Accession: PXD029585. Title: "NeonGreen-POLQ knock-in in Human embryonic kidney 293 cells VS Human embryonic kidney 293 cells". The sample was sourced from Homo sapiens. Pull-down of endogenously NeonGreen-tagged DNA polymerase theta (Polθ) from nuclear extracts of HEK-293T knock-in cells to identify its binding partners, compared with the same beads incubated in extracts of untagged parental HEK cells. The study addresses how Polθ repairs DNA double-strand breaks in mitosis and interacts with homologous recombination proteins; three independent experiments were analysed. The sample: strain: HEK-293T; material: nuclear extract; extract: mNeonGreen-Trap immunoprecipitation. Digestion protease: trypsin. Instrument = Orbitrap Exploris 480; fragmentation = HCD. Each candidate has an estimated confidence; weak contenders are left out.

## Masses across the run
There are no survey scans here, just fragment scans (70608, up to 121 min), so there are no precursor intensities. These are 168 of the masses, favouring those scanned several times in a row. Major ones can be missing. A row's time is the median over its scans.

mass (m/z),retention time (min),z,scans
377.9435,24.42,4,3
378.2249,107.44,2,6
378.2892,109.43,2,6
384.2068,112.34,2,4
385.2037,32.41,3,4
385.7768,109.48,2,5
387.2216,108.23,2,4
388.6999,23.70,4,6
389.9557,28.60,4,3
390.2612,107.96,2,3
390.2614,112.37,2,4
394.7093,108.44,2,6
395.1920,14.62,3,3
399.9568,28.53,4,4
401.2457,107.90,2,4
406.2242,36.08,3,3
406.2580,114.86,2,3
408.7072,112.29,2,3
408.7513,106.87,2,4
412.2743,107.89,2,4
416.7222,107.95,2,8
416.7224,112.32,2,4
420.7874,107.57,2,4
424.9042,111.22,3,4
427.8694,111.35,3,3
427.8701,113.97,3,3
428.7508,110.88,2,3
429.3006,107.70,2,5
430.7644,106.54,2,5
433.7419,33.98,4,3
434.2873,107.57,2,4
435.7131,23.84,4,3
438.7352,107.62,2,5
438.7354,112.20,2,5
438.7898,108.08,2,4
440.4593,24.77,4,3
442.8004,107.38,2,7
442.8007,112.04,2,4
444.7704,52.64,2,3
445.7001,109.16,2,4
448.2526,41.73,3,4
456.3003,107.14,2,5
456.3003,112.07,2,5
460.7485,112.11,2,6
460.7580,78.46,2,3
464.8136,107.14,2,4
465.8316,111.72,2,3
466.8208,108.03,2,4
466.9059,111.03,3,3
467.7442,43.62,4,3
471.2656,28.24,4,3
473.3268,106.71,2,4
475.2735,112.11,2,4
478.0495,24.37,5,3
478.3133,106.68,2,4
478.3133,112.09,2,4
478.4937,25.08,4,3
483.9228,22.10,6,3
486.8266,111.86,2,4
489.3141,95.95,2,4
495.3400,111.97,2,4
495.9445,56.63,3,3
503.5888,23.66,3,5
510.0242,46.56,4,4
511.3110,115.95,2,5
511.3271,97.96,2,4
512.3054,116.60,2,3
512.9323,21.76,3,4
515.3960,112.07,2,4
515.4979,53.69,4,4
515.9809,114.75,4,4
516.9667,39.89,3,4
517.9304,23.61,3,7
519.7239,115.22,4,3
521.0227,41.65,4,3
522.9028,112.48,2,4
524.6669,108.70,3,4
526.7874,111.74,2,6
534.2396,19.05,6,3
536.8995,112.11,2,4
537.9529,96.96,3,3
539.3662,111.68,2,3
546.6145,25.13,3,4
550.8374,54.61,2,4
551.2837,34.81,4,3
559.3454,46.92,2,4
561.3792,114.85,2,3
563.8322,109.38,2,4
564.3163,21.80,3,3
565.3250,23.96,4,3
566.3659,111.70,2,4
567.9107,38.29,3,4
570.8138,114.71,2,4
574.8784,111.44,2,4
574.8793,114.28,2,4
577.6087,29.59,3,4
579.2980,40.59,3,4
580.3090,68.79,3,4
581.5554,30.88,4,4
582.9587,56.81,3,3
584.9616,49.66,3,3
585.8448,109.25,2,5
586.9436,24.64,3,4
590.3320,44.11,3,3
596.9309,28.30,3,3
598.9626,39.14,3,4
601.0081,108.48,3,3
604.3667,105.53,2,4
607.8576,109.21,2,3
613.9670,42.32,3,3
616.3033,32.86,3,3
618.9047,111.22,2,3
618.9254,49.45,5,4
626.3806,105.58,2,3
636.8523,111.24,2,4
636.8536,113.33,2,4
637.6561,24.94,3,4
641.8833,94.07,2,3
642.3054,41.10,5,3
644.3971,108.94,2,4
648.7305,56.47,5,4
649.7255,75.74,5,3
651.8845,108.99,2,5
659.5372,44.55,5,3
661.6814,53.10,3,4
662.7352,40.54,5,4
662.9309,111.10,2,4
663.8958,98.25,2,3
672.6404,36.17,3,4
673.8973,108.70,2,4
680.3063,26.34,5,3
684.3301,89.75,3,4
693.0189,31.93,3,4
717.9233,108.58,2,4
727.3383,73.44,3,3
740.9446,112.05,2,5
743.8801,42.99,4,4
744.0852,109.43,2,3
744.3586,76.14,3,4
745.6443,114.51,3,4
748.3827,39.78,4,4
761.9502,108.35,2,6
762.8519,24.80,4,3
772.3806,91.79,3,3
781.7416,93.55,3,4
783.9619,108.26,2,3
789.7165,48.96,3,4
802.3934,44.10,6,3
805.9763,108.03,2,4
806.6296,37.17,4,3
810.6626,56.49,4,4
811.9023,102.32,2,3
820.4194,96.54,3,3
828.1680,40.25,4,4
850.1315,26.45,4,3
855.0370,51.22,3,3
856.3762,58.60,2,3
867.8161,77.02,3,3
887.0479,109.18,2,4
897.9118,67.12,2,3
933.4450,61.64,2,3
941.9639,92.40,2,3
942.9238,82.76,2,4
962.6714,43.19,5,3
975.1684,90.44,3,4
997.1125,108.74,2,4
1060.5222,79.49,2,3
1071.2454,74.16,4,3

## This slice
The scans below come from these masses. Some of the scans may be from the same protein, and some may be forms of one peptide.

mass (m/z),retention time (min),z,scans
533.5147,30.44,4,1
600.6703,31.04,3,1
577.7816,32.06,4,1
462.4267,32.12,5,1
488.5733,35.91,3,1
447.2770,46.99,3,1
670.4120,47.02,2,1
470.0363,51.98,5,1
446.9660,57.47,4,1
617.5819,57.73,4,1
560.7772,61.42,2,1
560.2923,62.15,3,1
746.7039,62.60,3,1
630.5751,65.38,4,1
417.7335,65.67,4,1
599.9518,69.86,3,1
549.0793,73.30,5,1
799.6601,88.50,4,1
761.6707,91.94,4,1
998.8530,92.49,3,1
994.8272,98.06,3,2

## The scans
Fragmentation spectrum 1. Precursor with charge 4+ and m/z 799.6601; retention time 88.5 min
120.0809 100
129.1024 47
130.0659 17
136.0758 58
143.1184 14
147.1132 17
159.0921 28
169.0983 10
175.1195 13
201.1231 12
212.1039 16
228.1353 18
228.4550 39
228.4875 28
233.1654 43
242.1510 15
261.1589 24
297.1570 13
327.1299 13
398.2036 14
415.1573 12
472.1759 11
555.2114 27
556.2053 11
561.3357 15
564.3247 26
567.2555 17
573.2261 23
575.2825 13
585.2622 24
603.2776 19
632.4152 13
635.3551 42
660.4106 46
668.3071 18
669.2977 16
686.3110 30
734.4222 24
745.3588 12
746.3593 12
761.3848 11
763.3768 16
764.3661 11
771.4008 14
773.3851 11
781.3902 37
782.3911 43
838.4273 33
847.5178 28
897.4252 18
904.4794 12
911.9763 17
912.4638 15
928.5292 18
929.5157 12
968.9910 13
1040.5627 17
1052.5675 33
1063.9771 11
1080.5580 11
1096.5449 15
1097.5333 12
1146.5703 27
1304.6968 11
Call: KITAFVPNDGCLNFIEENDEVLVAGFGRK 0.90
Labelled peaks:
120.0809 100 imm F
129.1024 47 y1-H2O+
130.0659 17 n/a
136.0758 58 n/a
143.1184 14 n/a
147.1132 17 y1+
159.0921 28 n/a
169.0983 10 n/a
175.1195 13 n/a
201.1231 12 n/a
212.1039 16 n/a
228.1353 18 internal VAG
228.4550 39 n/a
228.4875 28 n/a
233.1654 43 n/a
242.1510 15 n/a
261.1589 24 n/a
297.1570 13 n/a
327.1299 13 internal PND
398.2036 14 n/a
415.1573 12 n/a
472.1759 11 n/a
555.2114 27 n/a
556.2053 11 n/a
561.3357 15 b5+
564.3247 26 y5+
567.2555 17 n/a
573.2261 23 n/a
575.2825 13 n/a
585.2622 24 n/a
603.2776 19 n/a
632.4152 13 a6+
635.3551 42 y6+
660.4106 46 b6+
668.3071 18 n/a
669.2977 16 n/a
686.3110 30 n/a
734.4222 24 y7+
745.3588 12 n/a
746.3593 12 n/a
761.3848 11 n/a
763.3768 16 n/a
764.3661 11 n/a
771.4008 14 n/a
773.3851 11 y14-NH3++
781.3902 37 n/a
782.3911 43 n/a
838.4273 33 y15++
847.5178 28 y8+
897.4252 18 n/a
904.4794 12 n/a
911.9763 17 y16++
912.4638 15 n/a
928.5292 18 n/a
929.5157 12 n/a
968.9910 13 y17++
1040.5627 17 n/a
1052.5675 33 n/a
1063.9771 11 n/a
1080.5580 11 n/a
1096.5449 15 y20-H2O++
1097.5333 12 n/a
1146.5703 27 b11+
1304.6968 11 y12+

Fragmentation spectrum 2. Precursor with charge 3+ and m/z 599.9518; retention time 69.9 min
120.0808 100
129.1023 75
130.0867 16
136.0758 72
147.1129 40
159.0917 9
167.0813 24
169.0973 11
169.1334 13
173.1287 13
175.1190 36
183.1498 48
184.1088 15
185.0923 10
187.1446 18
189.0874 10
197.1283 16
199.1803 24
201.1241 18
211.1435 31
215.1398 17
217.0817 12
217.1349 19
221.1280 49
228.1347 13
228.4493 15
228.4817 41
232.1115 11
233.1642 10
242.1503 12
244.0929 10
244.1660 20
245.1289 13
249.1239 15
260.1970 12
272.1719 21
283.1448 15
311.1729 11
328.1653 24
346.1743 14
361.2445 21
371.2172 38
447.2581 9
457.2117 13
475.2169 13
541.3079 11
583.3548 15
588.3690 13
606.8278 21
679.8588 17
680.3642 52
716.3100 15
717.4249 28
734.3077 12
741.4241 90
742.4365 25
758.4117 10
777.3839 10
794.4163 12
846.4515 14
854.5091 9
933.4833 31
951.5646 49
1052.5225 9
Call: QMPFTEMSEENITIK 0.99
Labelled peaks:
120.0808 100 imm F
129.1023 75 y1-H2O+
130.0867 16 y1-NH3+
136.0758 72 n/a
147.1129 40 y1+
159.0917 9 n/a
167.0813 24 n/a
169.0973 11 n/a
169.1334 13 n/a
173.1287 13 n/a
175.1190 36 n/a
183.1498 48 n/a
184.1088 15 n/a
185.0923 10 n/a
187.1446 18 n/a
189.0874 10 n/a
197.1283 16 n/a
199.1803 24 n/a
201.1241 18 n/a
211.1435 31 n/a
215.1398 17 n/a
217.0817 12 n/a
217.1349 19 n/a
221.1280 49 n/a
228.1347 13 n/a
228.4493 15 n/a
228.4817 41 n/a
232.1115 11 a2+
233.1642 10 n/a
242.1503 12 n/a
244.0929 10 n/a
244.1660 20 n/a
245.1289 13 n/a
249.1239 15 n/a
260.1970 12 y2+
272.1719 21 n/a
283.1448 15 n/a
311.1729 11 n/a
328.1653 24 n/a
346.1743 14 n/a
361.2445 21 y3+
371.2172 38 n/a
447.2581 9 n/a
457.2117 13 n/a
475.2169 13 internal PFTE
541.3079 11 n/a
583.3548 15 n/a
588.3690 13 y5+
606.8278 21 n/a
679.8588 17 n/a
680.3642 52 n/a
716.3100 15 b6-H2O+
717.4249 28 y6+
734.3077 12 b6+
741.4241 90 n/a
742.4365 25 n/a
758.4117 10 n/a
777.3839 10 n/a
794.4163 12 n/a
846.4515 14 y7+
854.5091 9 n/a
933.4833 31 y8+
951.5646 49 n/a
1052.5225 9 n/a
Another precursor seems to contribute: TFPLPAVGLER (2+), giving 175.12 (y1+); 249.12 (b2+); 346.17 (b3+); 741.42 (y7+); 854.51 (y8+); 951.56 (y9+)

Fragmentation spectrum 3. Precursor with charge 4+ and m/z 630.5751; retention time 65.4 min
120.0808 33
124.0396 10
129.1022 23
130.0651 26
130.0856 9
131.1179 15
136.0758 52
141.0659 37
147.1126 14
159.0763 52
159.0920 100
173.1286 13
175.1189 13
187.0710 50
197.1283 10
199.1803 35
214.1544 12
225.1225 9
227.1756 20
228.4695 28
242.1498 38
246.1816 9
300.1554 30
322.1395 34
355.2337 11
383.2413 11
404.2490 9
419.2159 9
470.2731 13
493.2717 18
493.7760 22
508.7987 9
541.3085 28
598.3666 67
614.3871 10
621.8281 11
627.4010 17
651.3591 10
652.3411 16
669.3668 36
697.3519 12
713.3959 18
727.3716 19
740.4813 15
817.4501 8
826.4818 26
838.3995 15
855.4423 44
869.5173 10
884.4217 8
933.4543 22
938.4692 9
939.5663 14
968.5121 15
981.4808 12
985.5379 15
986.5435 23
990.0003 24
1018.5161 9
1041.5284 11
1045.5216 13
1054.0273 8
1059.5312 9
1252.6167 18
Call: GEILQIVNREDPNWWQASHVK 0.99
Labelled peaks:
120.0808 33 n/a
124.0396 10 n/a
129.1022 23 y1-H2O+
130.0651 26 n/a
130.0856 9 y1-NH3+
131.1179 15 n/a
136.0758 52 n/a
141.0659 37 n/a
147.1126 14 y1+
159.0763 52 a2+
159.0920 100 imm W
173.1286 13 n/a
175.1189 13 n/a
187.0710 50 b2+
197.1283 10 n/a
199.1803 35 internal IL-CO
214.1544 12 internal LQ-CO
225.1225 9 n/a
227.1756 20 internal IL
228.4695 28 n/a
242.1498 38 internal LQ
246.1816 9 y2+
300.1554 30 b3+
322.1395 34 n/a
355.2337 11 internal ILQ
383.2413 11 y3+
404.2490 9 n/a
419.2159 9 n/a
470.2731 13 y4+
493.2717 18 n/a
493.7760 22 n/a
508.7987 9 n/a
541.3085 28 n/a
598.3666 67 n/a
614.3871 10 n/a
621.8281 11 n/a
627.4010 17 n/a
651.3591 10 y6-H2O+
652.3411 16 y6-NH3+
669.3668 36 y6+
697.3519 12 n/a
713.3959 18 n/a
727.3716 19 n/a
740.4813 15 n/a
817.4501 8 n/a
826.4818 26 n/a
838.3995 15 n/a
855.4423 44 y7+
869.5173 10 n/a
884.4217 8 n/a
933.4543 22 y15++
938.4692 9 n/a
939.5663 14 n/a
968.5121 15 n/a
981.4808 12 b16-NH3++
985.5379 15 n/a
986.5435 23 n/a
990.0003 24 b16++
1018.5161 9 n/a
1041.5284 11 y8+
1045.5216 13 y17-NH3++
1054.0273 8 y17++
1059.5312 9 n/a
1252.6167 18 y10+

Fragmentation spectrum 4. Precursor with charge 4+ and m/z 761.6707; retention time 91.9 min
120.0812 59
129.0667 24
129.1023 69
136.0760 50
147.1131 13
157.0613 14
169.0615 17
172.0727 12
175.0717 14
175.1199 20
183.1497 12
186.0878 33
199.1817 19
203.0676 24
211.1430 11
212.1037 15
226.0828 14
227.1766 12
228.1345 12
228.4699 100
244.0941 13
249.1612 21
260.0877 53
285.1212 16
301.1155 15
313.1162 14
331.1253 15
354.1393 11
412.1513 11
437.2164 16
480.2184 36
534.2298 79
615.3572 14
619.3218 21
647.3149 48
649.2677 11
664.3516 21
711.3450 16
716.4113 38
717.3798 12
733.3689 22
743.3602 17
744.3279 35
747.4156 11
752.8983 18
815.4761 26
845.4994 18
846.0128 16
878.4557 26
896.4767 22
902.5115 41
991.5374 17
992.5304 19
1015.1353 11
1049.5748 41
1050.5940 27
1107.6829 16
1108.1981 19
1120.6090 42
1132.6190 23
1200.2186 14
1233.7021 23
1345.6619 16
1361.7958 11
Call: SDGAEGQGQGQLLIKTVKLAFSVTNNVIR 0.99
Labelled peaks:
120.0812 59 imm F
129.0667 24 n/a
129.1023 69 n/a
136.0760 50 n/a
147.1131 13 n/a
157.0613 14 n/a
169.0615 17 n/a
172.0727 12 n/a
175.0717 14 a2+
175.1199 20 y1+
183.1497 12 n/a
186.0878 33 n/a
199.1817 19 n/a
203.0676 24 b2+
211.1430 11 n/a
212.1037 15 n/a
226.0828 14 n/a
227.1766 12 n/a
228.1345 12 n/a
228.4699 100 n/a
244.0941 13 internal DGA
249.1612 21 n/a
260.0877 53 b3+
285.1212 16 n/a
301.1155 15 n/a
313.1162 14 b4-H2O+
331.1253 15 b4+
354.1393 11 n/a
412.1513 11 n/a
437.2164 16 n/a
480.2184 36 n/a
534.2298 79 n/a
615.3572 14 y5+
619.3218 21 n/a
647.3149 48 n/a
649.2677 11 n/a
664.3516 21 n/a
711.3450 16 n/a
716.4113 38 y6+
717.3798 12 n/a
733.3689 22 b15-NH3++
743.3602 17 n/a
744.3279 35 n/a
747.4156 11 n/a
752.8983 18 n/a
815.4761 26 y7+
845.4994 18 y15++
846.0128 16 n/a
878.4557 26 n/a
896.4767 22 n/a
902.5115 41 y8+
991.5374 17 n/a
992.5304 19 n/a
1015.1353 11 y18++
1049.5748 41 y9+
1050.5940 27 n/a
1107.6829 16 y20++
1108.1981 19 n/a
1120.6090 42 y10+
1132.6190 23 n/a
1200.2186 14 y22++
1233.7021 23 y11+
1345.6619 16 n/a
1361.7958 11 y12+

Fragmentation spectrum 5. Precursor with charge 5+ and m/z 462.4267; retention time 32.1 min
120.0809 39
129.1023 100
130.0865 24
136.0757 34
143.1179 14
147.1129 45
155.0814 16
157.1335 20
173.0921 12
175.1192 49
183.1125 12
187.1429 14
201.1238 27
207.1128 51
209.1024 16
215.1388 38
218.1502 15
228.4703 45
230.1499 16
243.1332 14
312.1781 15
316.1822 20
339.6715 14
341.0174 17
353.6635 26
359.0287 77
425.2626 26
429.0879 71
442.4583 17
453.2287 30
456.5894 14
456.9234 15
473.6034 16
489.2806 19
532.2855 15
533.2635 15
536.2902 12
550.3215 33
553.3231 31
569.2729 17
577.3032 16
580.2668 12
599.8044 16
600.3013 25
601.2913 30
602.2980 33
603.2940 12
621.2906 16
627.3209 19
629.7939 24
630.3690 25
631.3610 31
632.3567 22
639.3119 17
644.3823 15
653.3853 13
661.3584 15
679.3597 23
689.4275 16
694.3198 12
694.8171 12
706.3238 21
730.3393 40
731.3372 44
Call: LEVDSHSLHGPVNDEESSTKK 0.60
Labelled peaks:
120.0809 39 n/a
129.1023 100 y1-H2O+
130.0865 24 y1-NH3+
136.0757 34 n/a
143.1179 14 n/a
147.1129 45 y1+
155.0814 16 n/a
157.1335 20 n/a
173.0921 12 n/a
175.1192 49 n/a
183.1125 12 n/a
187.1429 14 n/a
201.1238 27 n/a
207.1128 51 n/a
209.1024 16 n/a
215.1388 38 a2+
218.1502 15 n/a
228.4703 45 n/a
230.1499 16 n/a
243.1332 14 b2+
312.1781 15 n/a
316.1822 20 n/a
339.6715 14 n/a
341.0174 17 n/a
353.6635 26 n/a
359.0287 77 n/a
425.2626 26 n/a
429.0879 71 n/a
442.4583 17 n/a
453.2287 30 n/a
456.5894 14 n/a
456.9234 15 n/a
473.6034 16 n/a
489.2806 19 n/a
532.2855 15 n/a
533.2635 15 n/a
536.2902 12 n/a
550.3215 33 y5+
553.3231 31 n/a
569.2729 17 n/a
577.3032 16 n/a
580.2668 12 n/a
599.8044 16 n/a
600.3013 25 n/a
601.2913 30 n/a
602.2980 33 n/a
603.2940 12 n/a
621.2906 16 n/a
627.3209 19 b12-H2O++
629.7939 24 n/a
630.3690 25 n/a
631.3610 31 n/a
632.3567 22 n/a
639.3119 17 n/a
644.3823 15 n/a
653.3853 13 n/a
661.3584 15 y6-H2O+
679.3597 23 y6+
689.4275 16 n/a
694.3198 12 n/a
694.8171 12 n/a
706.3238 21 n/a
730.3393 40 n/a
731.3372 44 n/a

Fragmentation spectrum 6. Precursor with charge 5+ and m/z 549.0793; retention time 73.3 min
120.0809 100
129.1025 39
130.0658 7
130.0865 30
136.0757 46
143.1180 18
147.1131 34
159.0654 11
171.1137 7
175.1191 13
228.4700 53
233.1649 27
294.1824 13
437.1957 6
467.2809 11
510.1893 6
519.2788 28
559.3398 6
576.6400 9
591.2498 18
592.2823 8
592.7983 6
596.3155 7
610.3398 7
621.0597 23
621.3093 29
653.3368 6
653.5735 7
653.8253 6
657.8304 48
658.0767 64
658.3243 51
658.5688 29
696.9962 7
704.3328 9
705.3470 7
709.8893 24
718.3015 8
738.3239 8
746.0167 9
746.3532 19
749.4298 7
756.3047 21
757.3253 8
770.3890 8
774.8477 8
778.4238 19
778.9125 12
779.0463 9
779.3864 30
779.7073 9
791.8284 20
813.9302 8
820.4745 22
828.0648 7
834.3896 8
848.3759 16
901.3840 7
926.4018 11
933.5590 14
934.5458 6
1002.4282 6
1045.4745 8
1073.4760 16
Call: LFDRGDFYTAHGEDALLAAREVFK 0.99
Labelled peaks:
120.0809 100 imm F
129.1025 39 y1-H2O+
130.0658 7 n/a
130.0865 30 y1-NH3+
136.0757 46 imm Y
143.1180 18 n/a
147.1131 34 y1+
159.0654 11 n/a
171.1137 7 n/a
175.1191 13 n/a
228.4700 53 n/a
233.1649 27 a2+
294.1824 13 y2+
437.1957 6 n/a
467.2809 11 y8++
510.1893 6 n/a
519.2788 28 y14+++
559.3398 6 y10++
576.6400 9 y16+++
591.2498 18 n/a
592.2823 8 n/a
592.7983 6 n/a
596.3155 7 n/a
610.3398 7 n/a
621.0597 23 n/a
621.3093 29 n/a
653.3368 6 n/a
653.5735 7 n/a
653.8253 6 n/a
657.8304 48 n/a
658.0767 64 n/a
658.3243 51 n/a
658.5688 29 n/a
696.9962 7 n/a
704.3328 9 b6+
705.3470 7 n/a
709.8893 24 y13++
718.3015 8 n/a
738.3239 8 n/a
746.0167 9 n/a
746.3532 19 n/a
749.4298 7 y6+
756.3047 21 n/a
757.3253 8 n/a
770.3890 8 n/a
774.8477 8 n/a
778.4238 19 y14++
778.9125 12 n/a
779.0463 9 n/a
779.3864 30 n/a
779.7073 9 n/a
791.8284 20 n/a
813.9302 8 y15++
820.4745 22 y7+
828.0648 7 n/a
834.3896 8 b7-NH3+
848.3759 16 b15++
901.3840 7 n/a
926.4018 11 n/a
933.5590 14 y8+
934.5458 6 n/a
1002.4282 6 n/a
1045.4745 8 n/a
1073.4760 16 n/a

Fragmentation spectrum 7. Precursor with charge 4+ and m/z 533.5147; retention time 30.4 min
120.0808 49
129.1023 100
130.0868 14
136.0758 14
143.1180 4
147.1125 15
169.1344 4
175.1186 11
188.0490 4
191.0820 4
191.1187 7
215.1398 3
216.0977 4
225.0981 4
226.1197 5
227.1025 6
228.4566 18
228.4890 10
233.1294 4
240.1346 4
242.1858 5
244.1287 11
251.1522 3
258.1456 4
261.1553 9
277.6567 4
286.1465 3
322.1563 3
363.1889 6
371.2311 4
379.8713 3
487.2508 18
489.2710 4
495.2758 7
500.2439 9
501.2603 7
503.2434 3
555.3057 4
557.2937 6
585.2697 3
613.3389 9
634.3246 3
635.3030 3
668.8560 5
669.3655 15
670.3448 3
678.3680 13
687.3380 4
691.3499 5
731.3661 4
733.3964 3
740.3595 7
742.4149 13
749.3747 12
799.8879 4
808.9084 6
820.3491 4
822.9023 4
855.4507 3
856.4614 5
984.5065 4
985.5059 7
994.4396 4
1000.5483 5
Call: RKEGTSVLEHTSDGFPENK 0.90
Labelled peaks:
120.0808 49 imm F
129.1023 100 y1-H2O+
130.0868 14 y1-NH3+
136.0758 14 n/a
143.1180 4 n/a
147.1125 15 y1+
169.1344 4 n/a
175.1186 11 n/a
188.0490 4 n/a
191.0820 4 n/a
191.1187 7 n/a
215.1398 3 n/a
216.0977 4 n/a
225.0981 4 n/a
226.1197 5 n/a
227.1025 6 n/a
228.4566 18 n/a
228.4890 10 n/a
233.1294 4 n/a
240.1346 4 n/a
242.1858 5 n/a
244.1287 11 y4++
251.1522 3 n/a
258.1456 4 n/a
261.1553 9 y2+
277.6567 4 b5-H2O++
286.1465 3 n/a
322.1563 3 n/a
363.1889 6 n/a
371.2311 4 n/a
379.8713 3 b10+++
487.2508 18 y4+
489.2710 4 n/a
495.2758 7 n/a
500.2439 9 n/a
501.2603 7 n/a
503.2434 3 n/a
555.3057 4 n/a
557.2937 6 n/a
585.2697 3 n/a
613.3389 9 n/a
634.3246 3 y5+
635.3030 3 n/a
668.8560 5 n/a
669.3655 15 n/a
670.3448 3 n/a
678.3680 13 n/a
687.3380 4 n/a
691.3499 5 n/a
731.3661 4 n/a
733.3964 3 n/a
740.3595 7 b14-H2O++
742.4149 13 n/a
749.3747 12 b14++
799.8879 4 n/a
808.9084 6 n/a
820.3491 4 n/a
822.9023 4 b15++
855.4507 3 n/a
856.4614 5 n/a
984.5065 4 n/a
985.5059 7 n/a
994.4396 4 y9+
1000.5483 5 b9+
Another precursor seems to contribute: LKEIKEELLHSEK (3+), giving 242.19 (b2+); 363.19 (y3+); 371.23 (b3+); 500.24 (y4+); 855.45 (y7+)

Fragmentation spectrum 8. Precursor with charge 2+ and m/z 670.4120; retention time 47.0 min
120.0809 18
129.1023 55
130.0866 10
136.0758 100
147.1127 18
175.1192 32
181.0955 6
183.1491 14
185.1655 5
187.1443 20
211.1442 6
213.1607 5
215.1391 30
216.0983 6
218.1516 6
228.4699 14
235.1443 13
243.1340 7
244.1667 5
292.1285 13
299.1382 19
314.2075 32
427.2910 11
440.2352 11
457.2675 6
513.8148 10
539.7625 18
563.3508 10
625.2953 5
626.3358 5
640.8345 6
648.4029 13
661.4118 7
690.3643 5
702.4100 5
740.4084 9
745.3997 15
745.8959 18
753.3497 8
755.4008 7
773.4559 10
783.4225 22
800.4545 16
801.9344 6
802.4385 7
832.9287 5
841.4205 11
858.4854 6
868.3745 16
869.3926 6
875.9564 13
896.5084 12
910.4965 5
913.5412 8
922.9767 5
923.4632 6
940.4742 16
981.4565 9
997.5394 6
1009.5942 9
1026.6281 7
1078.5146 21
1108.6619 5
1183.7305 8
Call: TLVLIGAQGVGRR 0.99
Labelled peaks:
120.0809 18 n/a
129.1023 55 n/a
130.0866 10 n/a
136.0758 100 n/a
147.1127 18 n/a
175.1192 32 y1+
181.0955 6 n/a
183.1491 14 n/a
185.1655 5 n/a
187.1443 20 a2+
211.1442 6 n/a
213.1607 5 n/a
215.1391 30 b2+
216.0983 6 n/a
218.1516 6 n/a
228.4699 14 n/a
235.1443 13 n/a
243.1340 7 n/a
244.1667 5 n/a
292.1285 13 n/a
299.1382 19 n/a
314.2075 32 b3+
427.2910 11 b4+
440.2352 11 n/a
457.2675 6 y9++
513.8148 10 y10++
539.7625 18 n/a
563.3508 10 y11++
625.2953 5 n/a
626.3358 5 n/a
640.8345 6 n/a
648.4029 13 n/a
661.4118 7 precursor-H2O++
690.3643 5 n/a
702.4100 5 n/a
740.4084 9 n/a
745.3997 15 n/a
745.8959 18 n/a
753.3497 8 n/a
755.4008 7 n/a
773.4559 10 n/a
783.4225 22 y8-NH3+
800.4545 16 y8+
801.9344 6 n/a
802.4385 7 n/a
832.9287 5 n/a
841.4205 11 n/a
858.4854 6 n/a
868.3745 16 n/a
869.3926 6 n/a
875.9564 13 n/a
896.5084 12 y9-NH3+
910.4965 5 n/a
913.5412 8 y9+
922.9767 5 n/a
923.4632 6 n/a
940.4742 16 n/a
981.4565 9 n/a
997.5394 6 n/a
1009.5942 9 b11+
1026.6281 7 y10+
1078.5146 21 n/a
1108.6619 5 y11-NH3+
1183.7305 8 n/a

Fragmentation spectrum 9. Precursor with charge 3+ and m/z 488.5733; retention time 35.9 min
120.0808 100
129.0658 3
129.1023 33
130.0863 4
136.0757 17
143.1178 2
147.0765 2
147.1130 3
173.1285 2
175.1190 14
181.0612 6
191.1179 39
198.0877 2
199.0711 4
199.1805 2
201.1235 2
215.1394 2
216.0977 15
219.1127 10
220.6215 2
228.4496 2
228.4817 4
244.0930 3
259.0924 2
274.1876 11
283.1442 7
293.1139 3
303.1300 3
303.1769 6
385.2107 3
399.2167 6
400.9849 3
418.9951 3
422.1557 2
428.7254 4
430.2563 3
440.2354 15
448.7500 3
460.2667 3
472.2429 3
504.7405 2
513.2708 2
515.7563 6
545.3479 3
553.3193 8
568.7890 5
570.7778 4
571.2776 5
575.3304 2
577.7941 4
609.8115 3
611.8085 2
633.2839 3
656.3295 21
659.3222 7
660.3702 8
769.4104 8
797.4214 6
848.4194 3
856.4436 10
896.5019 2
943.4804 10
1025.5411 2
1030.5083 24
Call: AFSQSSSLCIHQR 0.99
Labelled peaks:
120.0808 100 imm F
129.0658 3 n/a
129.1023 33 n/a
130.0863 4 n/a
136.0757 17 n/a
143.1178 2 n/a
147.0765 2 n/a
147.1130 3 n/a
173.1285 2 internal SL-CO
175.1190 14 y1+
181.0612 6 n/a
191.1179 39 a2+
198.0877 2 internal SQ-H2O
199.0711 4 n/a
199.1805 2 n/a
201.1235 2 internal SL
215.1394 2 n/a
216.0977 15 internal SQ
219.1127 10 b2+
220.6215 2 y3++
228.4496 2 n/a
228.4817 4 n/a
244.0930 3 n/a
259.0924 2 n/a
274.1876 11 n/a
283.1442 7 n/a
293.1139 3 n/a
303.1300 3 internal SQS
303.1769 6 y2+
385.2107 3 y6++
399.2167 6 n/a
400.9849 3 n/a
418.9951 3 n/a
422.1557 2 n/a
428.7254 4 y7++
430.2563 3 n/a
440.2354 15 y3+
448.7500 3 n/a
460.2667 3 n/a
472.2429 3 y8++
504.7405 2 n/a
513.2708 2 n/a
515.7563 6 y9++
545.3479 3 n/a
553.3193 8 y4+
568.7890 5 n/a
570.7778 4 y10-H2O++
571.2776 5 y10-NH3++
575.3304 2 n/a
577.7941 4 n/a
609.8115 3 n/a
611.8085 2 n/a
633.2839 3 n/a
656.3295 21 y5+
659.3222 7 n/a
660.3702 8 n/a
769.4104 8 y6+
797.4214 6 n/a
848.4194 3 n/a
856.4436 10 y7+
896.5019 2 n/a
943.4804 10 y8+
1025.5411 2 n/a
1030.5083 24 y9+

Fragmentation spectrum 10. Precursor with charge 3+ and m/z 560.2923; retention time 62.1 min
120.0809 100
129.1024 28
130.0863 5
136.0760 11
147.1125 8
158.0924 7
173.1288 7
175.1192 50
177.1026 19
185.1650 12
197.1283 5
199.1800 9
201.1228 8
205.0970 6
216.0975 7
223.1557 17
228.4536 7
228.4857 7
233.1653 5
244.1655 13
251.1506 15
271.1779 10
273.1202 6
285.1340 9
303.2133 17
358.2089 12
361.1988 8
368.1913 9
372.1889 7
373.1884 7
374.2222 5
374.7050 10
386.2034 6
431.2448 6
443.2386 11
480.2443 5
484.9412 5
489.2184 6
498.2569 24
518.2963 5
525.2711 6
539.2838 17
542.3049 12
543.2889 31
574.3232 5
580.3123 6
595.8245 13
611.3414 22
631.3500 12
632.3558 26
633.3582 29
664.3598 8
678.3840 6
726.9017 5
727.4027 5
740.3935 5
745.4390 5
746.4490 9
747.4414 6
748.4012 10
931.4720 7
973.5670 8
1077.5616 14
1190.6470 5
Call: GFFHISELHIHWR 0.99
Labelled peaks:
120.0809 100 imm F
129.1024 28 n/a
130.0863 5 n/a
136.0760 11 n/a
147.1125 8 n/a
158.0924 7 y1-NH3+
173.1288 7 internal IS-CO
175.1192 50 y1+
177.1026 19 a2+
185.1650 12 n/a
197.1283 5 n/a
199.1800 9 n/a
201.1228 8 internal IS
205.0970 6 b2+
216.0975 7 n/a
223.1557 17 internal HI-CO
228.4536 7 n/a
228.4857 7 n/a
233.1653 5 n/a
244.1655 13 n/a
251.1506 15 internal HI
271.1779 10 n/a
273.1202 6 n/a
285.1340 9 internal FH
303.2133 17 n/a
358.2089 12 n/a
361.1988 8 y2+
368.1913 9 n/a
372.1889 7 n/a
373.1884 7 n/a
374.2222 5 n/a
374.7050 10 y5++
386.2034 6 n/a
431.2448 6 y6++
443.2386 11 y10+++
480.2443 5 y3-H2O+
484.9412 5 n/a
489.2184 6 b4+
498.2569 24 y3+
518.2963 5 n/a
525.2711 6 n/a
539.2838 17 y8++
542.3049 12 n/a
543.2889 31 n/a
574.3232 5 n/a
580.3123 6 n/a
595.8245 13 y9++
611.3414 22 y4+
631.3500 12 n/a
632.3558 26 n/a
633.3582 29 n/a
664.3598 8 y10++
678.3840 6 n/a
726.9017 5 n/a
727.4027 5 n/a
740.3935 5 n/a
745.4390 5 n/a
746.4490 9 n/a
747.4414 6 n/a
748.4012 10 y5+
931.4720 7 b8+
973.5670 8 n/a
1077.5616 14 y8+
1190.6470 5 y9+

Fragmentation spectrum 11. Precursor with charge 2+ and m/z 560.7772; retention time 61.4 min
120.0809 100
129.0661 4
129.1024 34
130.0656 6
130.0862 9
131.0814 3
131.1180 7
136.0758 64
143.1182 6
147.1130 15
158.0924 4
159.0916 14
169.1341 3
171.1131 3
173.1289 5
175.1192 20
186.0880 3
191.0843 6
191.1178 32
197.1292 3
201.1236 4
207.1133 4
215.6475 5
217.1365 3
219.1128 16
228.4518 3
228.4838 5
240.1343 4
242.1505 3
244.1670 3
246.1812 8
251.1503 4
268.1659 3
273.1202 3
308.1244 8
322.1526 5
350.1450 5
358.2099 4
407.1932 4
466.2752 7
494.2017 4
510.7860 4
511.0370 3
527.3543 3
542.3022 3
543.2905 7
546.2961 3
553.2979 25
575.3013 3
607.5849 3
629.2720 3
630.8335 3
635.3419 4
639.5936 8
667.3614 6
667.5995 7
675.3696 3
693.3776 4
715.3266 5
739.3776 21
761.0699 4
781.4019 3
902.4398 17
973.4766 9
Call: FAYWSGYVK 0.99
Labelled peaks:
120.0809 100 imm F
129.0661 4 n/a
129.1024 34 y1-H2O+
130.0656 6 n/a
130.0862 9 y1-NH3+
131.0814 3 n/a
131.1180 7 n/a
136.0758 64 imm Y
143.1182 6 n/a
147.1130 15 y1+
158.0924 4 n/a
159.0916 14 imm W
169.1341 3 n/a
171.1131 3 n/a
173.1289 5 n/a
175.1192 20 n/a
186.0880 3 n/a
191.0843 6 n/a
191.1178 32 a2+
197.1292 3 n/a
201.1236 4 n/a
207.1133 4 n/a
215.6475 5 n/a
217.1365 3 n/a
219.1128 16 b2+
228.4518 3 n/a
228.4838 5 n/a
240.1343 4 n/a
242.1505 3 n/a
244.1670 3 n/a
246.1812 8 y2+
251.1503 4 n/a
268.1659 3 n/a
273.1202 3 n/a
308.1244 8 internal SGY
322.1526 5 n/a
350.1450 5 n/a
358.2099 4 n/a
407.1932 4 internal SGYV
466.2752 7 n/a
494.2017 4 internal YWSG
510.7860 4 n/a
511.0370 3 n/a
527.3543 3 n/a
542.3022 3 n/a
543.2905 7 n/a
546.2961 3 n/a
553.2979 25 y5+
575.3013 3 n/a
607.5849 3 n/a
629.2720 3 n/a
630.8335 3 n/a
635.3419 4 n/a
639.5936 8 n/a
667.3614 6 n/a
667.5995 7 n/a
675.3696 3 n/a
693.3776 4 n/a
715.3266 5 n/a
739.3776 21 y6+
761.0699 4 n/a
781.4019 3 n/a
902.4398 17 y7+
973.4766 9 y8+

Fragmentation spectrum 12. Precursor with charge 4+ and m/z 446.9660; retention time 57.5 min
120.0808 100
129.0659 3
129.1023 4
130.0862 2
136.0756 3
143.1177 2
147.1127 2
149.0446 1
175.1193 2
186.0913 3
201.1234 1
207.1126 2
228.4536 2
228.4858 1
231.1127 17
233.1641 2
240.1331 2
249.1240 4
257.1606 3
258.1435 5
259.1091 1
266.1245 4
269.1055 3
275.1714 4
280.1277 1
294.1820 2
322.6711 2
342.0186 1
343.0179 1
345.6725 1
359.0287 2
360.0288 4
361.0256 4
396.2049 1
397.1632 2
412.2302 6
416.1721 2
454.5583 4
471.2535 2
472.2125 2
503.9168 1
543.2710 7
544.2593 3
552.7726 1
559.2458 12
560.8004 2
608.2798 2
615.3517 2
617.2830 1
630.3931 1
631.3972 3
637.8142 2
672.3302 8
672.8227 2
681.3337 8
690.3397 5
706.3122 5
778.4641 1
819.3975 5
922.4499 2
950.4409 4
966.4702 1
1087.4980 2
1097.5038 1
Call: EFFSERADLFMHQK 0.99
Labelled peaks:
120.0808 100 imm F
129.0659 3 n/a
129.1023 4 y1-H2O+
130.0862 2 y1-NH3+
136.0756 3 n/a
143.1177 2 n/a
147.1127 2 y1+
149.0446 1 n/a
175.1193 2 n/a
186.0913 3 n/a
201.1234 1 n/a
207.1126 2 n/a
228.4536 2 n/a
228.4858 1 n/a
231.1127 17 n/a
233.1641 2 n/a
240.1331 2 n/a
249.1240 4 a2+
257.1606 3 y2-H2O+
258.1435 5 y2-NH3+
259.1091 1 b2-H2O+
266.1245 4 internal HQ
269.1055 3 internal MH
275.1714 4 y2+
280.1277 1 n/a
294.1820 2 n/a
322.6711 2 n/a
342.0186 1 n/a
343.0179 1 n/a
345.6725 1 y5++
359.0287 2 n/a
360.0288 4 n/a
361.0256 4 n/a
396.2049 1 n/a
397.1632 2 internal MHQ
412.2302 6 y3+
416.1721 2 internal FMH
454.5583 4 y11+++
471.2535 2 n/a
472.2125 2 internal ERAD
503.9168 1 n/a
543.2710 7 y4+
544.2593 3 n/a
552.7726 1 n/a
559.2458 12 n/a
560.8004 2 n/a
608.2798 2 n/a
615.3517 2 n/a
617.2830 1 n/a
630.3931 1 n/a
631.3972 3 n/a
637.8142 2 y10++
672.3302 8 y11-H2O++
672.8227 2 y11-NH3++
681.3337 8 y11++
690.3397 5 y5+
706.3122 5 n/a
778.4641 1 n/a
819.3975 5 y13-H2O++
922.4499 2 n/a
950.4409 4 n/a
966.4702 1 n/a
1087.4980 2 n/a
1097.5038 1 n/a

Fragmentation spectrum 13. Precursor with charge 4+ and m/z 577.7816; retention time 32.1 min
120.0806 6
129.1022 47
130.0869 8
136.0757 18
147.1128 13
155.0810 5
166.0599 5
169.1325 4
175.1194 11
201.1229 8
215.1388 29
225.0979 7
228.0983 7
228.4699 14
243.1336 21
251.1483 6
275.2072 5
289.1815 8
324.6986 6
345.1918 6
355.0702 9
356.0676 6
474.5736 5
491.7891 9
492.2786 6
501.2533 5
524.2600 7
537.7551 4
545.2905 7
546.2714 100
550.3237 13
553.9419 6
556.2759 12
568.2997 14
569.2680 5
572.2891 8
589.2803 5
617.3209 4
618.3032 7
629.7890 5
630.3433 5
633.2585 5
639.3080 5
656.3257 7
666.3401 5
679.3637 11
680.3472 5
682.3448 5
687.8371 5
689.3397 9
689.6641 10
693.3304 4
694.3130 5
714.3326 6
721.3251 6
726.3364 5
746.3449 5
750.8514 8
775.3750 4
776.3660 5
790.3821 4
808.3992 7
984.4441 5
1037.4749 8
Call: LEVDSHSLHGPVNDEESSTKK 0.90
Labelled peaks:
120.0806 6 n/a
129.1022 47 y1-H2O+
130.0869 8 y1-NH3+
136.0757 18 n/a
147.1128 13 y1+
155.0810 5 n/a
166.0599 5 n/a
169.1325 4 n/a
175.1194 11 n/a
201.1229 8 n/a
215.1388 29 a2+
225.0979 7 n/a
228.0983 7 n/a
228.4699 14 n/a
243.1336 21 b2+
251.1483 6 n/a
275.2072 5 y2+
289.1815 8 n/a
324.6986 6 n/a
345.1918 6 n/a
355.0702 9 n/a
356.0676 6 n/a
474.5736 5 n/a
491.7891 9 n/a
492.2786 6 n/a
501.2533 5 n/a
524.2600 7 n/a
537.7551 4 n/a
545.2905 7 n/a
546.2714 100 n/a
550.3237 13 y5+
553.9419 6 n/a
556.2759 12 n/a
568.2997 14 n/a
569.2680 5 n/a
572.2891 8 n/a
589.2803 5 n/a
617.3209 4 n/a
618.3032 7 n/a
629.7890 5 n/a
630.3433 5 n/a
633.2585 5 n/a
639.3080 5 n/a
656.3257 7 n/a
666.3401 5 n/a
679.3637 11 y6+
680.3472 5 n/a
682.3448 5 n/a
687.8371 5 n/a
689.3397 9 y19+++
689.6641 10 n/a
693.3304 4 b13++
694.3130 5 n/a
714.3326 6 y13++
721.3251 6 b20+++
726.3364 5 n/a
746.3449 5 n/a
750.8514 8 b14++
775.3750 4 n/a
776.3660 5 n/a
790.3821 4 y7-H2O+
808.3992 7 y7+
984.4441 5 n/a
1037.4749 8 y9+

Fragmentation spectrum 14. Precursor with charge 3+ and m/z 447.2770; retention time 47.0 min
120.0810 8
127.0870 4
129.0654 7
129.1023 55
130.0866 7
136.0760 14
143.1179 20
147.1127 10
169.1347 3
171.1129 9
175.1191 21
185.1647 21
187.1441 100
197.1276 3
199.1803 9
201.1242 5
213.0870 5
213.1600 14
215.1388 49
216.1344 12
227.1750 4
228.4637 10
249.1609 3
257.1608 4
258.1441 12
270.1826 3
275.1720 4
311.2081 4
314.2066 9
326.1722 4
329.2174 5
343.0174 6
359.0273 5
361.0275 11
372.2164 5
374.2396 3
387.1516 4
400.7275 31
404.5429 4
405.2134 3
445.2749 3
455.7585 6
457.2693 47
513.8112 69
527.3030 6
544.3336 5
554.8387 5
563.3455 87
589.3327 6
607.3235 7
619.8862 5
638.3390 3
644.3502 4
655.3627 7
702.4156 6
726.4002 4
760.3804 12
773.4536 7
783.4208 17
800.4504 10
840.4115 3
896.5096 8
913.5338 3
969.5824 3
The same neutral mass as scan 8, in a different charge state and at about the same time. The peaks in common include that scan's b2+, b3+, y1+, y8+, y9+, y9++, y10++ and y11++.
Call: TLVLIGAQGVGRR 0.99
Labelled peaks:
120.0810 8 n/a
127.0870 4 n/a
129.0654 7 internal GA
129.1023 55 n/a
130.0866 7 n/a
136.0760 14 n/a
143.1179 20 internal IG-CO
147.1127 10 n/a
169.1347 3 n/a
171.1129 9 internal IG
175.1191 21 y1+
185.1647 21 internal LV-CO
187.1441 100 a2+
197.1276 3 b2-H2O+
199.1803 9 internal LI-CO
201.1242 5 n/a
213.0870 5 n/a
213.1600 14 internal LV
215.1388 49 b2+
216.1344 12 n/a
227.1750 4 internal LI
228.4637 10 n/a
249.1609 3 n/a
257.1608 4 n/a
258.1441 12 n/a
270.1826 3 n/a
275.1720 4 n/a
311.2081 4 n/a
314.2066 9 b3+
326.1722 4 n/a
329.2174 5 n/a
343.0174 6 n/a
359.0273 5 n/a
361.0275 11 n/a
372.2164 5 y7++
374.2396 3 n/a
387.1516 4 n/a
400.7275 31 y8++
404.5429 4 n/a
405.2134 3 n/a
445.2749 3 n/a
455.7585 6 n/a
457.2693 47 y9++
513.8112 69 y10++
527.3030 6 y5-NH3+
544.3336 5 y5+
554.8387 5 n/a
563.3455 87 y11++
589.3327 6 n/a
607.3235 7 n/a
619.8862 5 y12++
638.3390 3 n/a
644.3502 4 n/a
655.3627 7 y6-NH3+
702.4156 6 n/a
726.4002 4 y7-NH3+
760.3804 12 n/a
773.4536 7 n/a
783.4208 17 y8-NH3+
800.4504 10 y8+
840.4115 3 n/a
896.5096 8 y9-NH3+
913.5338 3 y9+
969.5824 3 n/a

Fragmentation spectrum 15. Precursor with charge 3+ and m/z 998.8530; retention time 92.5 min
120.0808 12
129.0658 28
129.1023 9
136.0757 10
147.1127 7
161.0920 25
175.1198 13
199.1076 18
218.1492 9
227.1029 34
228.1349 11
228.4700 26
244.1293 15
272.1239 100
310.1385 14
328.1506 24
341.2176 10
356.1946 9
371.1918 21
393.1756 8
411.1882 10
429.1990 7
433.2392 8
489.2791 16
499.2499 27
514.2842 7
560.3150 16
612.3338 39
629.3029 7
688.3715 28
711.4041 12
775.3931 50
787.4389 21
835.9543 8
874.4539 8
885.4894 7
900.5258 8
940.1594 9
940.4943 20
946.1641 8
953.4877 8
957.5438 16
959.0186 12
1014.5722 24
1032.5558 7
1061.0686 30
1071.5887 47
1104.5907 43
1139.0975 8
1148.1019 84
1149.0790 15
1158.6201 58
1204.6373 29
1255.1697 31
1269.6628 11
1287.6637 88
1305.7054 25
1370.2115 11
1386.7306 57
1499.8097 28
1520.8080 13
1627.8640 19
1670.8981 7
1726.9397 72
Call: ASPETTLSSGFFVAVIERVEVPSSASQAK 0.99
Labelled peaks:
120.0808 12 imm F
129.0658 28 n/a
129.1023 9 y1-H2O+
136.0757 10 n/a
147.1127 7 y1+
161.0920 25 n/a
175.1198 13 n/a
199.1076 18 n/a
218.1492 9 y2+
227.1029 34 n/a
228.1349 11 a3+
228.4700 26 n/a
244.1293 15 y5-NH3++
272.1239 100 internal PSS
310.1385 14 internal PET-H2O
328.1506 24 internal PET
341.2176 10 n/a
356.1946 9 n/a
371.1918 21 internal VPSS
393.1756 8 n/a
411.1882 10 n/a
429.1990 7 internal PETT
433.2392 8 y4+
489.2791 16 n/a
499.2499 27 n/a
514.2842 7 n/a
560.3150 16 n/a
612.3338 39 n/a
629.3029 7 n/a
688.3715 28 n/a
711.4041 12 n/a
775.3931 50 y8+
787.4389 21 n/a
835.9543 8 y16++
874.4539 8 y9+
885.4894 7 y17++
900.5258 8 n/a
940.1594 9 n/a
940.4943 20 n/a
946.1641 8 y27+++
953.4877 8 n/a
957.5438 16 n/a
959.0186 12 y18++
1014.5722 24 n/a
1032.5558 7 y19++
1061.0686 30 y20++
1071.5887 47 n/a
1104.5907 43 y21++
1139.0975 8 y22-H2O++
1148.1019 84 y22++
1149.0790 15 n/a
1158.6201 58 n/a
1204.6373 29 y23++
1255.1697 31 y24++
1269.6628 11 n/a
1287.6637 88 n/a
1305.7054 25 n/a
1370.2115 11 y26++
1386.7306 57 n/a
1499.8097 28 n/a
1520.8080 13 n/a
1627.8640 19 n/a
1670.8981 7 y16+
1726.9397 72 n/a

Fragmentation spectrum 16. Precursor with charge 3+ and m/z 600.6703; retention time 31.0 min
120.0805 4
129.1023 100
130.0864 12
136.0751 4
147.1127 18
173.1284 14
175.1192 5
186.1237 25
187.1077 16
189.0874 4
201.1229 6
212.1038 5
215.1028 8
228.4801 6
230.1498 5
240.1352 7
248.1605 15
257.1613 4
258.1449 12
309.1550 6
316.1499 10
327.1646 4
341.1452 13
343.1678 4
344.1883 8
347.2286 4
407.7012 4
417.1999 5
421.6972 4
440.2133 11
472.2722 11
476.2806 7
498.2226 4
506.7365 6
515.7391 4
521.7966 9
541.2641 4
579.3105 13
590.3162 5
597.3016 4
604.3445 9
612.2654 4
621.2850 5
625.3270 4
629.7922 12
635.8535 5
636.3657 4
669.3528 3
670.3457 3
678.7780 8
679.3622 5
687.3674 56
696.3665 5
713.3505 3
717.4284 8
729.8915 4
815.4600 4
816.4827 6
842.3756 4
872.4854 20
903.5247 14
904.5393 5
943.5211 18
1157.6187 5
Call: EKKPSNNVSVIQVTTR 0.90
Labelled peaks:
120.0805 4 n/a
129.1023 100 n/a
130.0864 12 n/a
136.0751 4 n/a
147.1127 18 n/a
173.1284 14 n/a
175.1192 5 y1+
186.1237 25 n/a
187.1077 16 n/a
189.0874 4 n/a
201.1229 6 n/a
212.1038 5 n/a
215.1028 8 n/a
228.4801 6 n/a
230.1498 5 a2+
240.1352 7 b2-H2O+
248.1605 15 n/a
257.1613 4 n/a
258.1449 12 b2+
309.1550 6 n/a
316.1499 10 n/a
327.1646 4 n/a
341.1452 13 n/a
343.1678 4 n/a
344.1883 8 n/a
347.2286 4 n/a
407.7012 4 n/a
417.1999 5 n/a
421.6972 4 n/a
440.2133 11 n/a
472.2722 11 n/a
476.2806 7 y4+
498.2226 4 n/a
506.7365 6 n/a
515.7391 4 n/a
521.7966 9 n/a
541.2641 4 n/a
579.3105 13 n/a
590.3162 5 b11-NH3++
597.3016 4 n/a
604.3445 9 y5+
612.2654 4 n/a
621.2850 5 n/a
625.3270 4 n/a
629.7922 12 n/a
635.8535 5 n/a
636.3657 4 n/a
669.3528 3 n/a
670.3457 3 n/a
678.7780 8 n/a
679.3622 5 n/a
687.3674 56 n/a
696.3665 5 n/a
713.3505 3 n/a
717.4284 8 y6+
729.8915 4 n/a
815.4600 4 n/a
816.4827 6 y7+
842.3756 4 n/a
872.4854 20 n/a
903.5247 14 y8+
904.5393 5 n/a
943.5211 18 n/a
1157.6187 5 n/a

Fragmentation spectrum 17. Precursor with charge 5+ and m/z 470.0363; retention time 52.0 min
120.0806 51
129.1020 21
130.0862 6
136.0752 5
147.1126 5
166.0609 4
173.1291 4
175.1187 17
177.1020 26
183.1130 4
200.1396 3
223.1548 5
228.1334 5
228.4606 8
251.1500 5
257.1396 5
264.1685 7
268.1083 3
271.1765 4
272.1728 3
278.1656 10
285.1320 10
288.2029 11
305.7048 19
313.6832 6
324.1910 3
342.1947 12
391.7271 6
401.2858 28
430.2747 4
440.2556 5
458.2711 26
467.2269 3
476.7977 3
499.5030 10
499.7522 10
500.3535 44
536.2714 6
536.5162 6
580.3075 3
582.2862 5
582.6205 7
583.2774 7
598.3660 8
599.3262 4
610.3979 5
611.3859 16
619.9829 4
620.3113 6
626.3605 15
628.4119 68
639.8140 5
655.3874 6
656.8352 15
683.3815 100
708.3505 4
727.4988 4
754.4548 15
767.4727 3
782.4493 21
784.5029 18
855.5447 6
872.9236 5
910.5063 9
Call: GFFHISELHIHWRDHTGEK 0.90
Labelled peaks:
120.0806 51 imm F
129.1020 21 y1-H2O+
130.0862 6 y1-NH3+
136.0752 5 n/a
147.1126 5 y1+
166.0609 4 n/a
173.1291 4 n/a
175.1187 17 n/a
177.1020 26 a2+
183.1130 4 n/a
200.1396 3 n/a
223.1548 5 n/a
228.1334 5 n/a
228.4606 8 n/a
251.1500 5 n/a
257.1396 5 n/a
264.1685 7 n/a
268.1083 3 n/a
271.1765 4 n/a
272.1728 3 n/a
278.1656 10 n/a
285.1320 10 n/a
288.2029 11 n/a
305.7048 19 n/a
313.6832 6 n/a
324.1910 3 n/a
342.1947 12 n/a
391.7271 6 n/a
401.2858 28 n/a
430.2747 4 n/a
440.2556 5 n/a
458.2711 26 n/a
467.2269 3 n/a
476.7977 3 n/a
499.5030 10 n/a
499.7522 10 n/a
500.3535 44 n/a
536.2714 6 n/a
536.5162 6 n/a
580.3075 3 n/a
582.2862 5 y14+++
582.6205 7 y14+++ isotope
583.2774 7 y9++
598.3660 8 n/a
599.3262 4 n/a
610.3979 5 n/a
611.3859 16 n/a
619.9829 4 y15+++
620.3113 6 n/a
626.3605 15 n/a
628.4119 68 n/a
639.8140 5 y10++
655.3874 6 n/a
656.8352 15 n/a
683.3815 100 n/a
708.3505 4 y11++
727.4988 4 n/a
754.4548 15 n/a
767.4727 3 n/a
782.4493 21 n/a
784.5029 18 n/a
855.5447 6 n/a
872.9236 5 y14++
910.5063 9 n/a
Another precursor seems to contribute: RLSTPAGVQVILR (3+), giving 175.12 (y1+); 288.20 (y2+); 401.29 (y3+); 458.27 (b4+); 500.35 (y4+); 626.36 (b6+); 628.41 (y5+); 683.38 (b7+); 782.45 (b8+); 784.50 (y7+); 855.54 (y8+); 910.51 (b9+)

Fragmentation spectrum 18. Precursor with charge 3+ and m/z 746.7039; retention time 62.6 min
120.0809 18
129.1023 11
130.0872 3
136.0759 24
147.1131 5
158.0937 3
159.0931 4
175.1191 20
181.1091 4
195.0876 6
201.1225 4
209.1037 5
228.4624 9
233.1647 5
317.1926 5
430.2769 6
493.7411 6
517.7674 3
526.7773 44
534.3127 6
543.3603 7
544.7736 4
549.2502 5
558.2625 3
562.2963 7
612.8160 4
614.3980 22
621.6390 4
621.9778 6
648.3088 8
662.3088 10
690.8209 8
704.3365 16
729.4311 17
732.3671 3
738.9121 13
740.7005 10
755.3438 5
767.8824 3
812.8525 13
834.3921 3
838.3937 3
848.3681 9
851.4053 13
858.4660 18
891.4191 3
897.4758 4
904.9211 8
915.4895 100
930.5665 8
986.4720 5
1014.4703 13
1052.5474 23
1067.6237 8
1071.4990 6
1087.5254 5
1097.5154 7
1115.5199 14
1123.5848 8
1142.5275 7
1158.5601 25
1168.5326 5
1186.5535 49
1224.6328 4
Compared with scan 6, this peptide measures about 503.27 Da lighter. Shared peaks include scan 6's b6+ and b15++. Shifted by that mass, divided by the ion's charge: that scan's y14++ to 526.78 (y10++ here), y15++ to 562.30 (y11++ here).
Call: LFDRGDFYTAHGEDALLAAR 0.99
Labelled peaks:
120.0809 18 imm F
129.1023 11 n/a
130.0872 3 n/a
136.0759 24 imm Y
147.1131 5 n/a
158.0937 3 y1-NH3+
159.0931 4 n/a
175.1191 20 y1+
181.1091 4 internal AH-CO
195.0876 6 internal HG
201.1225 4 n/a
209.1037 5 internal AH
228.4624 9 n/a
233.1647 5 a2+
317.1926 5 y3+
430.2769 6 y4+
493.7411 6 n/a
517.7674 3 y10-H2O++
526.7773 44 y10++
534.3127 6 n/a
543.3603 7 y5+
544.7736 4 n/a
549.2502 5 b9-H2O++
558.2625 3 b9++
562.2963 7 y11++
612.8160 4 y12++
614.3980 22 y6+
621.6390 4 y17+++
621.9778 6 y17+++ isotope
648.3088 8 n/a
662.3088 10 b11++
690.8209 8 b12++
704.3365 16 b6+
729.4311 17 y7+
732.3671 3 n/a
738.9121 13 n/a
740.7005 10 precursor-H2O+++
755.3438 5 b13++
767.8824 3 y14++
812.8525 13 b14++
834.3921 3 n/a
838.3937 3 n/a
848.3681 9 b15++
851.4053 13 b7+
858.4660 18 y8+
891.4191 3 n/a
897.4758 4 y9-H2O+
904.9211 8 b16++
915.4895 100 y9+
930.5665 8 n/a
986.4720 5 a8+
1014.4703 13 b8+
1052.5474 23 y10+
1067.6237 8 n/a
1071.4990 6 n/a
1087.5254 5 a9+
1097.5154 7 n/a
1115.5199 14 b9+
1123.5848 8 y11+
1142.5275 7 n/a
1158.5601 25 a10+
1168.5326 5 b10-H2O+
1186.5535 49 b10+
1224.6328 4 y12+

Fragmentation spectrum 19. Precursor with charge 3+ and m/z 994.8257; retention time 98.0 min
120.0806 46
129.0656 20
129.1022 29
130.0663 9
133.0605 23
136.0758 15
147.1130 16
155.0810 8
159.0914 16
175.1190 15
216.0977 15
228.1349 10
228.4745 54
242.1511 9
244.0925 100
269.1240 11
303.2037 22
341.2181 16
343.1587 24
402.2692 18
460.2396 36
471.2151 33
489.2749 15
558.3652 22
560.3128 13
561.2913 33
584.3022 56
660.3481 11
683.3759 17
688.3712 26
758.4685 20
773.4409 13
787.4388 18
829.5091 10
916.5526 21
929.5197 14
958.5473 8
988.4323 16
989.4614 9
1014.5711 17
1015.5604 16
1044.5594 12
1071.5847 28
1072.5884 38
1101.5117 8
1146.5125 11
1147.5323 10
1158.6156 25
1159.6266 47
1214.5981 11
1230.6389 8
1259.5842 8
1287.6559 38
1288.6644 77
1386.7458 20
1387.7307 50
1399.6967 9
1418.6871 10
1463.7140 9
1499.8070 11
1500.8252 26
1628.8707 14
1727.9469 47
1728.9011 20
Call: ASPGNLSQFEDILFGNNDM[+15.9949]SASIGVVGVK 0.90
Labelled peaks:
120.0806 46 imm F
129.0656 20 n/a
129.1022 29 y1-H2O+
130.0663 9 n/a
133.0605 23 n/a
136.0758 15 n/a
147.1130 16 y1+
155.0810 8 n/a
159.0914 16 n/a
175.1190 15 n/a
216.0977 15 n/a
228.1349 10 a3+
228.4745 54 n/a
242.1511 9 n/a
244.0925 100 n/a
269.1240 11 n/a
303.2037 22 y3+
341.2181 16 n/a
343.1587 24 n/a
402.2692 18 y4+
460.2396 36 n/a
471.2151 33 n/a
489.2749 15 n/a
558.3652 22 y6+
560.3128 13 n/a
561.2913 33 n/a
584.3022 56 n/a
660.3481 11 n/a
683.3759 17 n/a
688.3712 26 n/a
758.4685 20 y8+
773.4409 13 n/a
787.4388 18 n/a
829.5091 10 y9+
916.5526 21 y10+
929.5197 14 n/a
958.5473 8 n/a
988.4323 16 n/a
989.4614 9 n/a
1014.5711 17 n/a
1015.5604 16 n/a
1044.5594 12 n/a
1071.5847 28 n/a
1072.5884 38 n/a
1101.5117 8 n/a
1146.5125 11 b11+
1147.5323 10 n/a
1158.6156 25 n/a
1159.6266 47 n/a
1214.5981 11 n/a
1230.6389 8 n/a
1259.5842 8 b12+
1287.6559 38 n/a
1288.6644 77 n/a
1386.7458 20 n/a
1387.7307 50 n/a
1399.6967 9 n/a
1418.6871 10 n/a
1463.7140 9 y15+
1499.8070 11 n/a
1500.8252 26 n/a
1628.8707 14 n/a
1727.9469 47 n/a
1728.9011 20 n/a

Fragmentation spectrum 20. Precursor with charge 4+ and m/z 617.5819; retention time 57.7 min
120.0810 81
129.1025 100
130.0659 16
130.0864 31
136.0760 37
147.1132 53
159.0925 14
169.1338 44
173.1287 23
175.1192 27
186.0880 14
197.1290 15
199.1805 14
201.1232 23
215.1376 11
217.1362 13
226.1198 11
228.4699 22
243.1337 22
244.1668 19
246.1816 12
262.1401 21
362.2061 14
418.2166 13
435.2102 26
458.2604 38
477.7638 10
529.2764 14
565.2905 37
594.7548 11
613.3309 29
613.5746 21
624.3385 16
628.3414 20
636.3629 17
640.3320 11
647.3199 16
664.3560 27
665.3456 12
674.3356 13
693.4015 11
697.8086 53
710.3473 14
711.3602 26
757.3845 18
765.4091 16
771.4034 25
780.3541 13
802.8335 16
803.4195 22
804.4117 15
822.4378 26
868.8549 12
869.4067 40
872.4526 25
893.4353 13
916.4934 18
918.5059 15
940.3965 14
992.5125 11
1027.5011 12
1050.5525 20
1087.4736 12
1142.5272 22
Call: QGLLHVGDIIKEVNGHEVGNNPK 0.90
Labelled peaks:
120.0810 81 n/a
129.1025 100 y1-H2O+
130.0659 16 n/a
130.0864 31 y1-NH3+
136.0760 37 n/a
147.1132 53 y1+
159.0925 14 n/a
169.1338 44 n/a
173.1287 23 n/a
175.1192 27 n/a
186.0880 14 b2+
197.1290 15 n/a
199.1805 14 n/a
201.1232 23 n/a
215.1376 11 n/a
217.1362 13 n/a
226.1198 11 n/a
228.4699 22 n/a
243.1337 22 n/a
244.1668 19 y2+
246.1816 12 n/a
262.1401 21 n/a
362.2061 14 n/a
418.2166 13 n/a
435.2102 26 n/a
458.2604 38 b9-H2O++
477.7638 10 n/a
529.2764 14 y5+
565.2905 37 n/a
594.7548 11 n/a
613.3309 29 precursor-NH3++++
613.5746 21 n/a
624.3385 16 n/a
628.3414 20 y6+
636.3629 17 n/a
640.3320 11 y18+++
647.3199 16 y12++
664.3560 27 n/a
665.3456 12 n/a
674.3356 13 n/a
693.4015 11 b13-NH3++
697.8086 53 n/a
710.3473 14 n/a
711.3602 26 y13++
757.3845 18 y7+
765.4091 16 n/a
771.4034 25 n/a
780.3541 13 n/a
802.8335 16 n/a
803.4195 22 b8-NH3+
804.4117 15 n/a
822.4378 26 n/a
868.8549 12 n/a
869.4067 40 n/a
872.4526 25 n/a
893.4353 13 n/a
916.4934 18 b9-NH3+
918.5059 15 n/a
940.3965 14 n/a
992.5125 11 n/a
1027.5011 12 n/a
1050.5525 20 n/a
1087.4736 12 n/a
1142.5272 22 n/a

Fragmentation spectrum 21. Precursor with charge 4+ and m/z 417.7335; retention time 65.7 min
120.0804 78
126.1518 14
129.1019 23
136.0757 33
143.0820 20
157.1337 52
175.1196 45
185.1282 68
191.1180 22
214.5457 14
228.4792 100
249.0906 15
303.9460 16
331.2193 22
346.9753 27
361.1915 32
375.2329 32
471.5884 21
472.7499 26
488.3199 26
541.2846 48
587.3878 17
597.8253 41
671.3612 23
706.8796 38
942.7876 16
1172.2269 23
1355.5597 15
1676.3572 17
Call: AAIAFLHALWQDRR 0.99
Labelled peaks:
120.0804 78 imm F
126.1518 14 n/a
129.1019 23 n/a
136.0757 33 n/a
143.0820 20 b2+
157.1337 52 internal AI-CO
175.1196 45 y1+
185.1282 68 internal AI
191.1180 22 n/a
214.5457 14 n/a
228.4792 100 n/a
249.0906 15 n/a
303.9460 16 n/a
331.2193 22 y2+
346.9753 27 n/a
361.1915 32 y8+++
375.2329 32 n/a
471.5884 21 y11+++
472.7499 26 y7++
488.3199 26 n/a
541.2846 48 y8++
587.3878 17 n/a
597.8253 41 y9++
671.3612 23 y10++
706.8796 38 y11++
942.7876 16 n/a
1172.2269 23 n/a
1355.5597 15 n/a
1676.3572 17 n/a

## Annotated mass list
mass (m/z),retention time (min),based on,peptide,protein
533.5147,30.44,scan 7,RKEGTSVLEHTSDGFPENK,UTP15
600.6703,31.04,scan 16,EKKPSNNVSVIQVTTR,REST
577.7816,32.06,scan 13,LEVDSHSLHGPVNDEESSTKK,REST
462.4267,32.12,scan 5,LEVDSHSLHGPVNDEESSTKK (uncertain),"REST, if the peptide is right"
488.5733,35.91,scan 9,AFSQSSSLCIHQR,ZNF664
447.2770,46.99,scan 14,TLVLIGAQGVGRR,PALS2 (or a close relative)
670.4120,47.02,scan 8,TLVLIGAQGVGRR,PALS2 (or a close relative)
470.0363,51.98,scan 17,GFFHISELHIHWRDHTGEK,ZNF664
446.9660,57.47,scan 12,EFFSERADLFMHQK,ZNF664
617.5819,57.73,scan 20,QGLLHVGDIIKEVNGHEVGNNPK,PALS2
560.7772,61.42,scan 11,FAYWSGYVK,NUP188
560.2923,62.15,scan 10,GFFHISELHIHWR,ZNF664
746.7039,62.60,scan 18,LFDRGDFYTAHGEDALLAAR,MSH2
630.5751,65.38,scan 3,GEILQIVNREDPNWWQASHVK,PALS2
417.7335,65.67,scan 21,AAIAFLHALWQDRR,NUP188
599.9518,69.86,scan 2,QMPFTEMSEENITIK,MSH2
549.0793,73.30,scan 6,LFDRGDFYTAHGEDALLAAREVFK,MSH2
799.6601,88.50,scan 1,KITAFVPNDGCLNFIEENDEVLVAGFGRK,RPS23
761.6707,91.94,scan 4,SDGAEGQGQGQLLIKTVKLAFSVTNNVIR,NUP188
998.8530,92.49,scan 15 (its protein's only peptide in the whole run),ASPETTLSSGFFVAVIERVEVPSSASQAK,NSUN5 (rests on one peptide)
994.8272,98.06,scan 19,ASPGNLSQFEDILFGNNDM[+15.9949]SASIGVVGVK,MSH2

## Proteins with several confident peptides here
- Scans 2, 6, 18 and 19: 4 peptides of DNA mismatch repair protein Msh2 (MSH2, P43246). These scans cover residues 36-59, 123-151 and 893-907 of its 934 residues.
- Scans 3, 8, 14 and 20: 3 peptides of Protein PALS2 (PALS2, Q9NZW5). These scans cover residues 166-188, 246-266 and 340-352 of its 540 residues. 1 of the peptides could also come from a close relative.
- Scans 4, 11 and 21: 3 peptides of Nucleoporin NUP188 (NUP188, Q5SRE5). These scans cover residues 798-826, 983-996 and 1072-1080 of its 1749 residues.
- Scans 9, 10, 12 and 17: 4 peptides of Zinc finger protein 664 (ZNF664, Q8N3J9). These scans cover residues 10-23, 39-57 and 179-191 of its 261 residues.
- Scans 13 and 16: 2 peptides of RE1-silencing transcription factor (REST, Q13127). These scans cover residues 476-491 and 523-543 of its 1097 residues. Scan 5 may belong here too.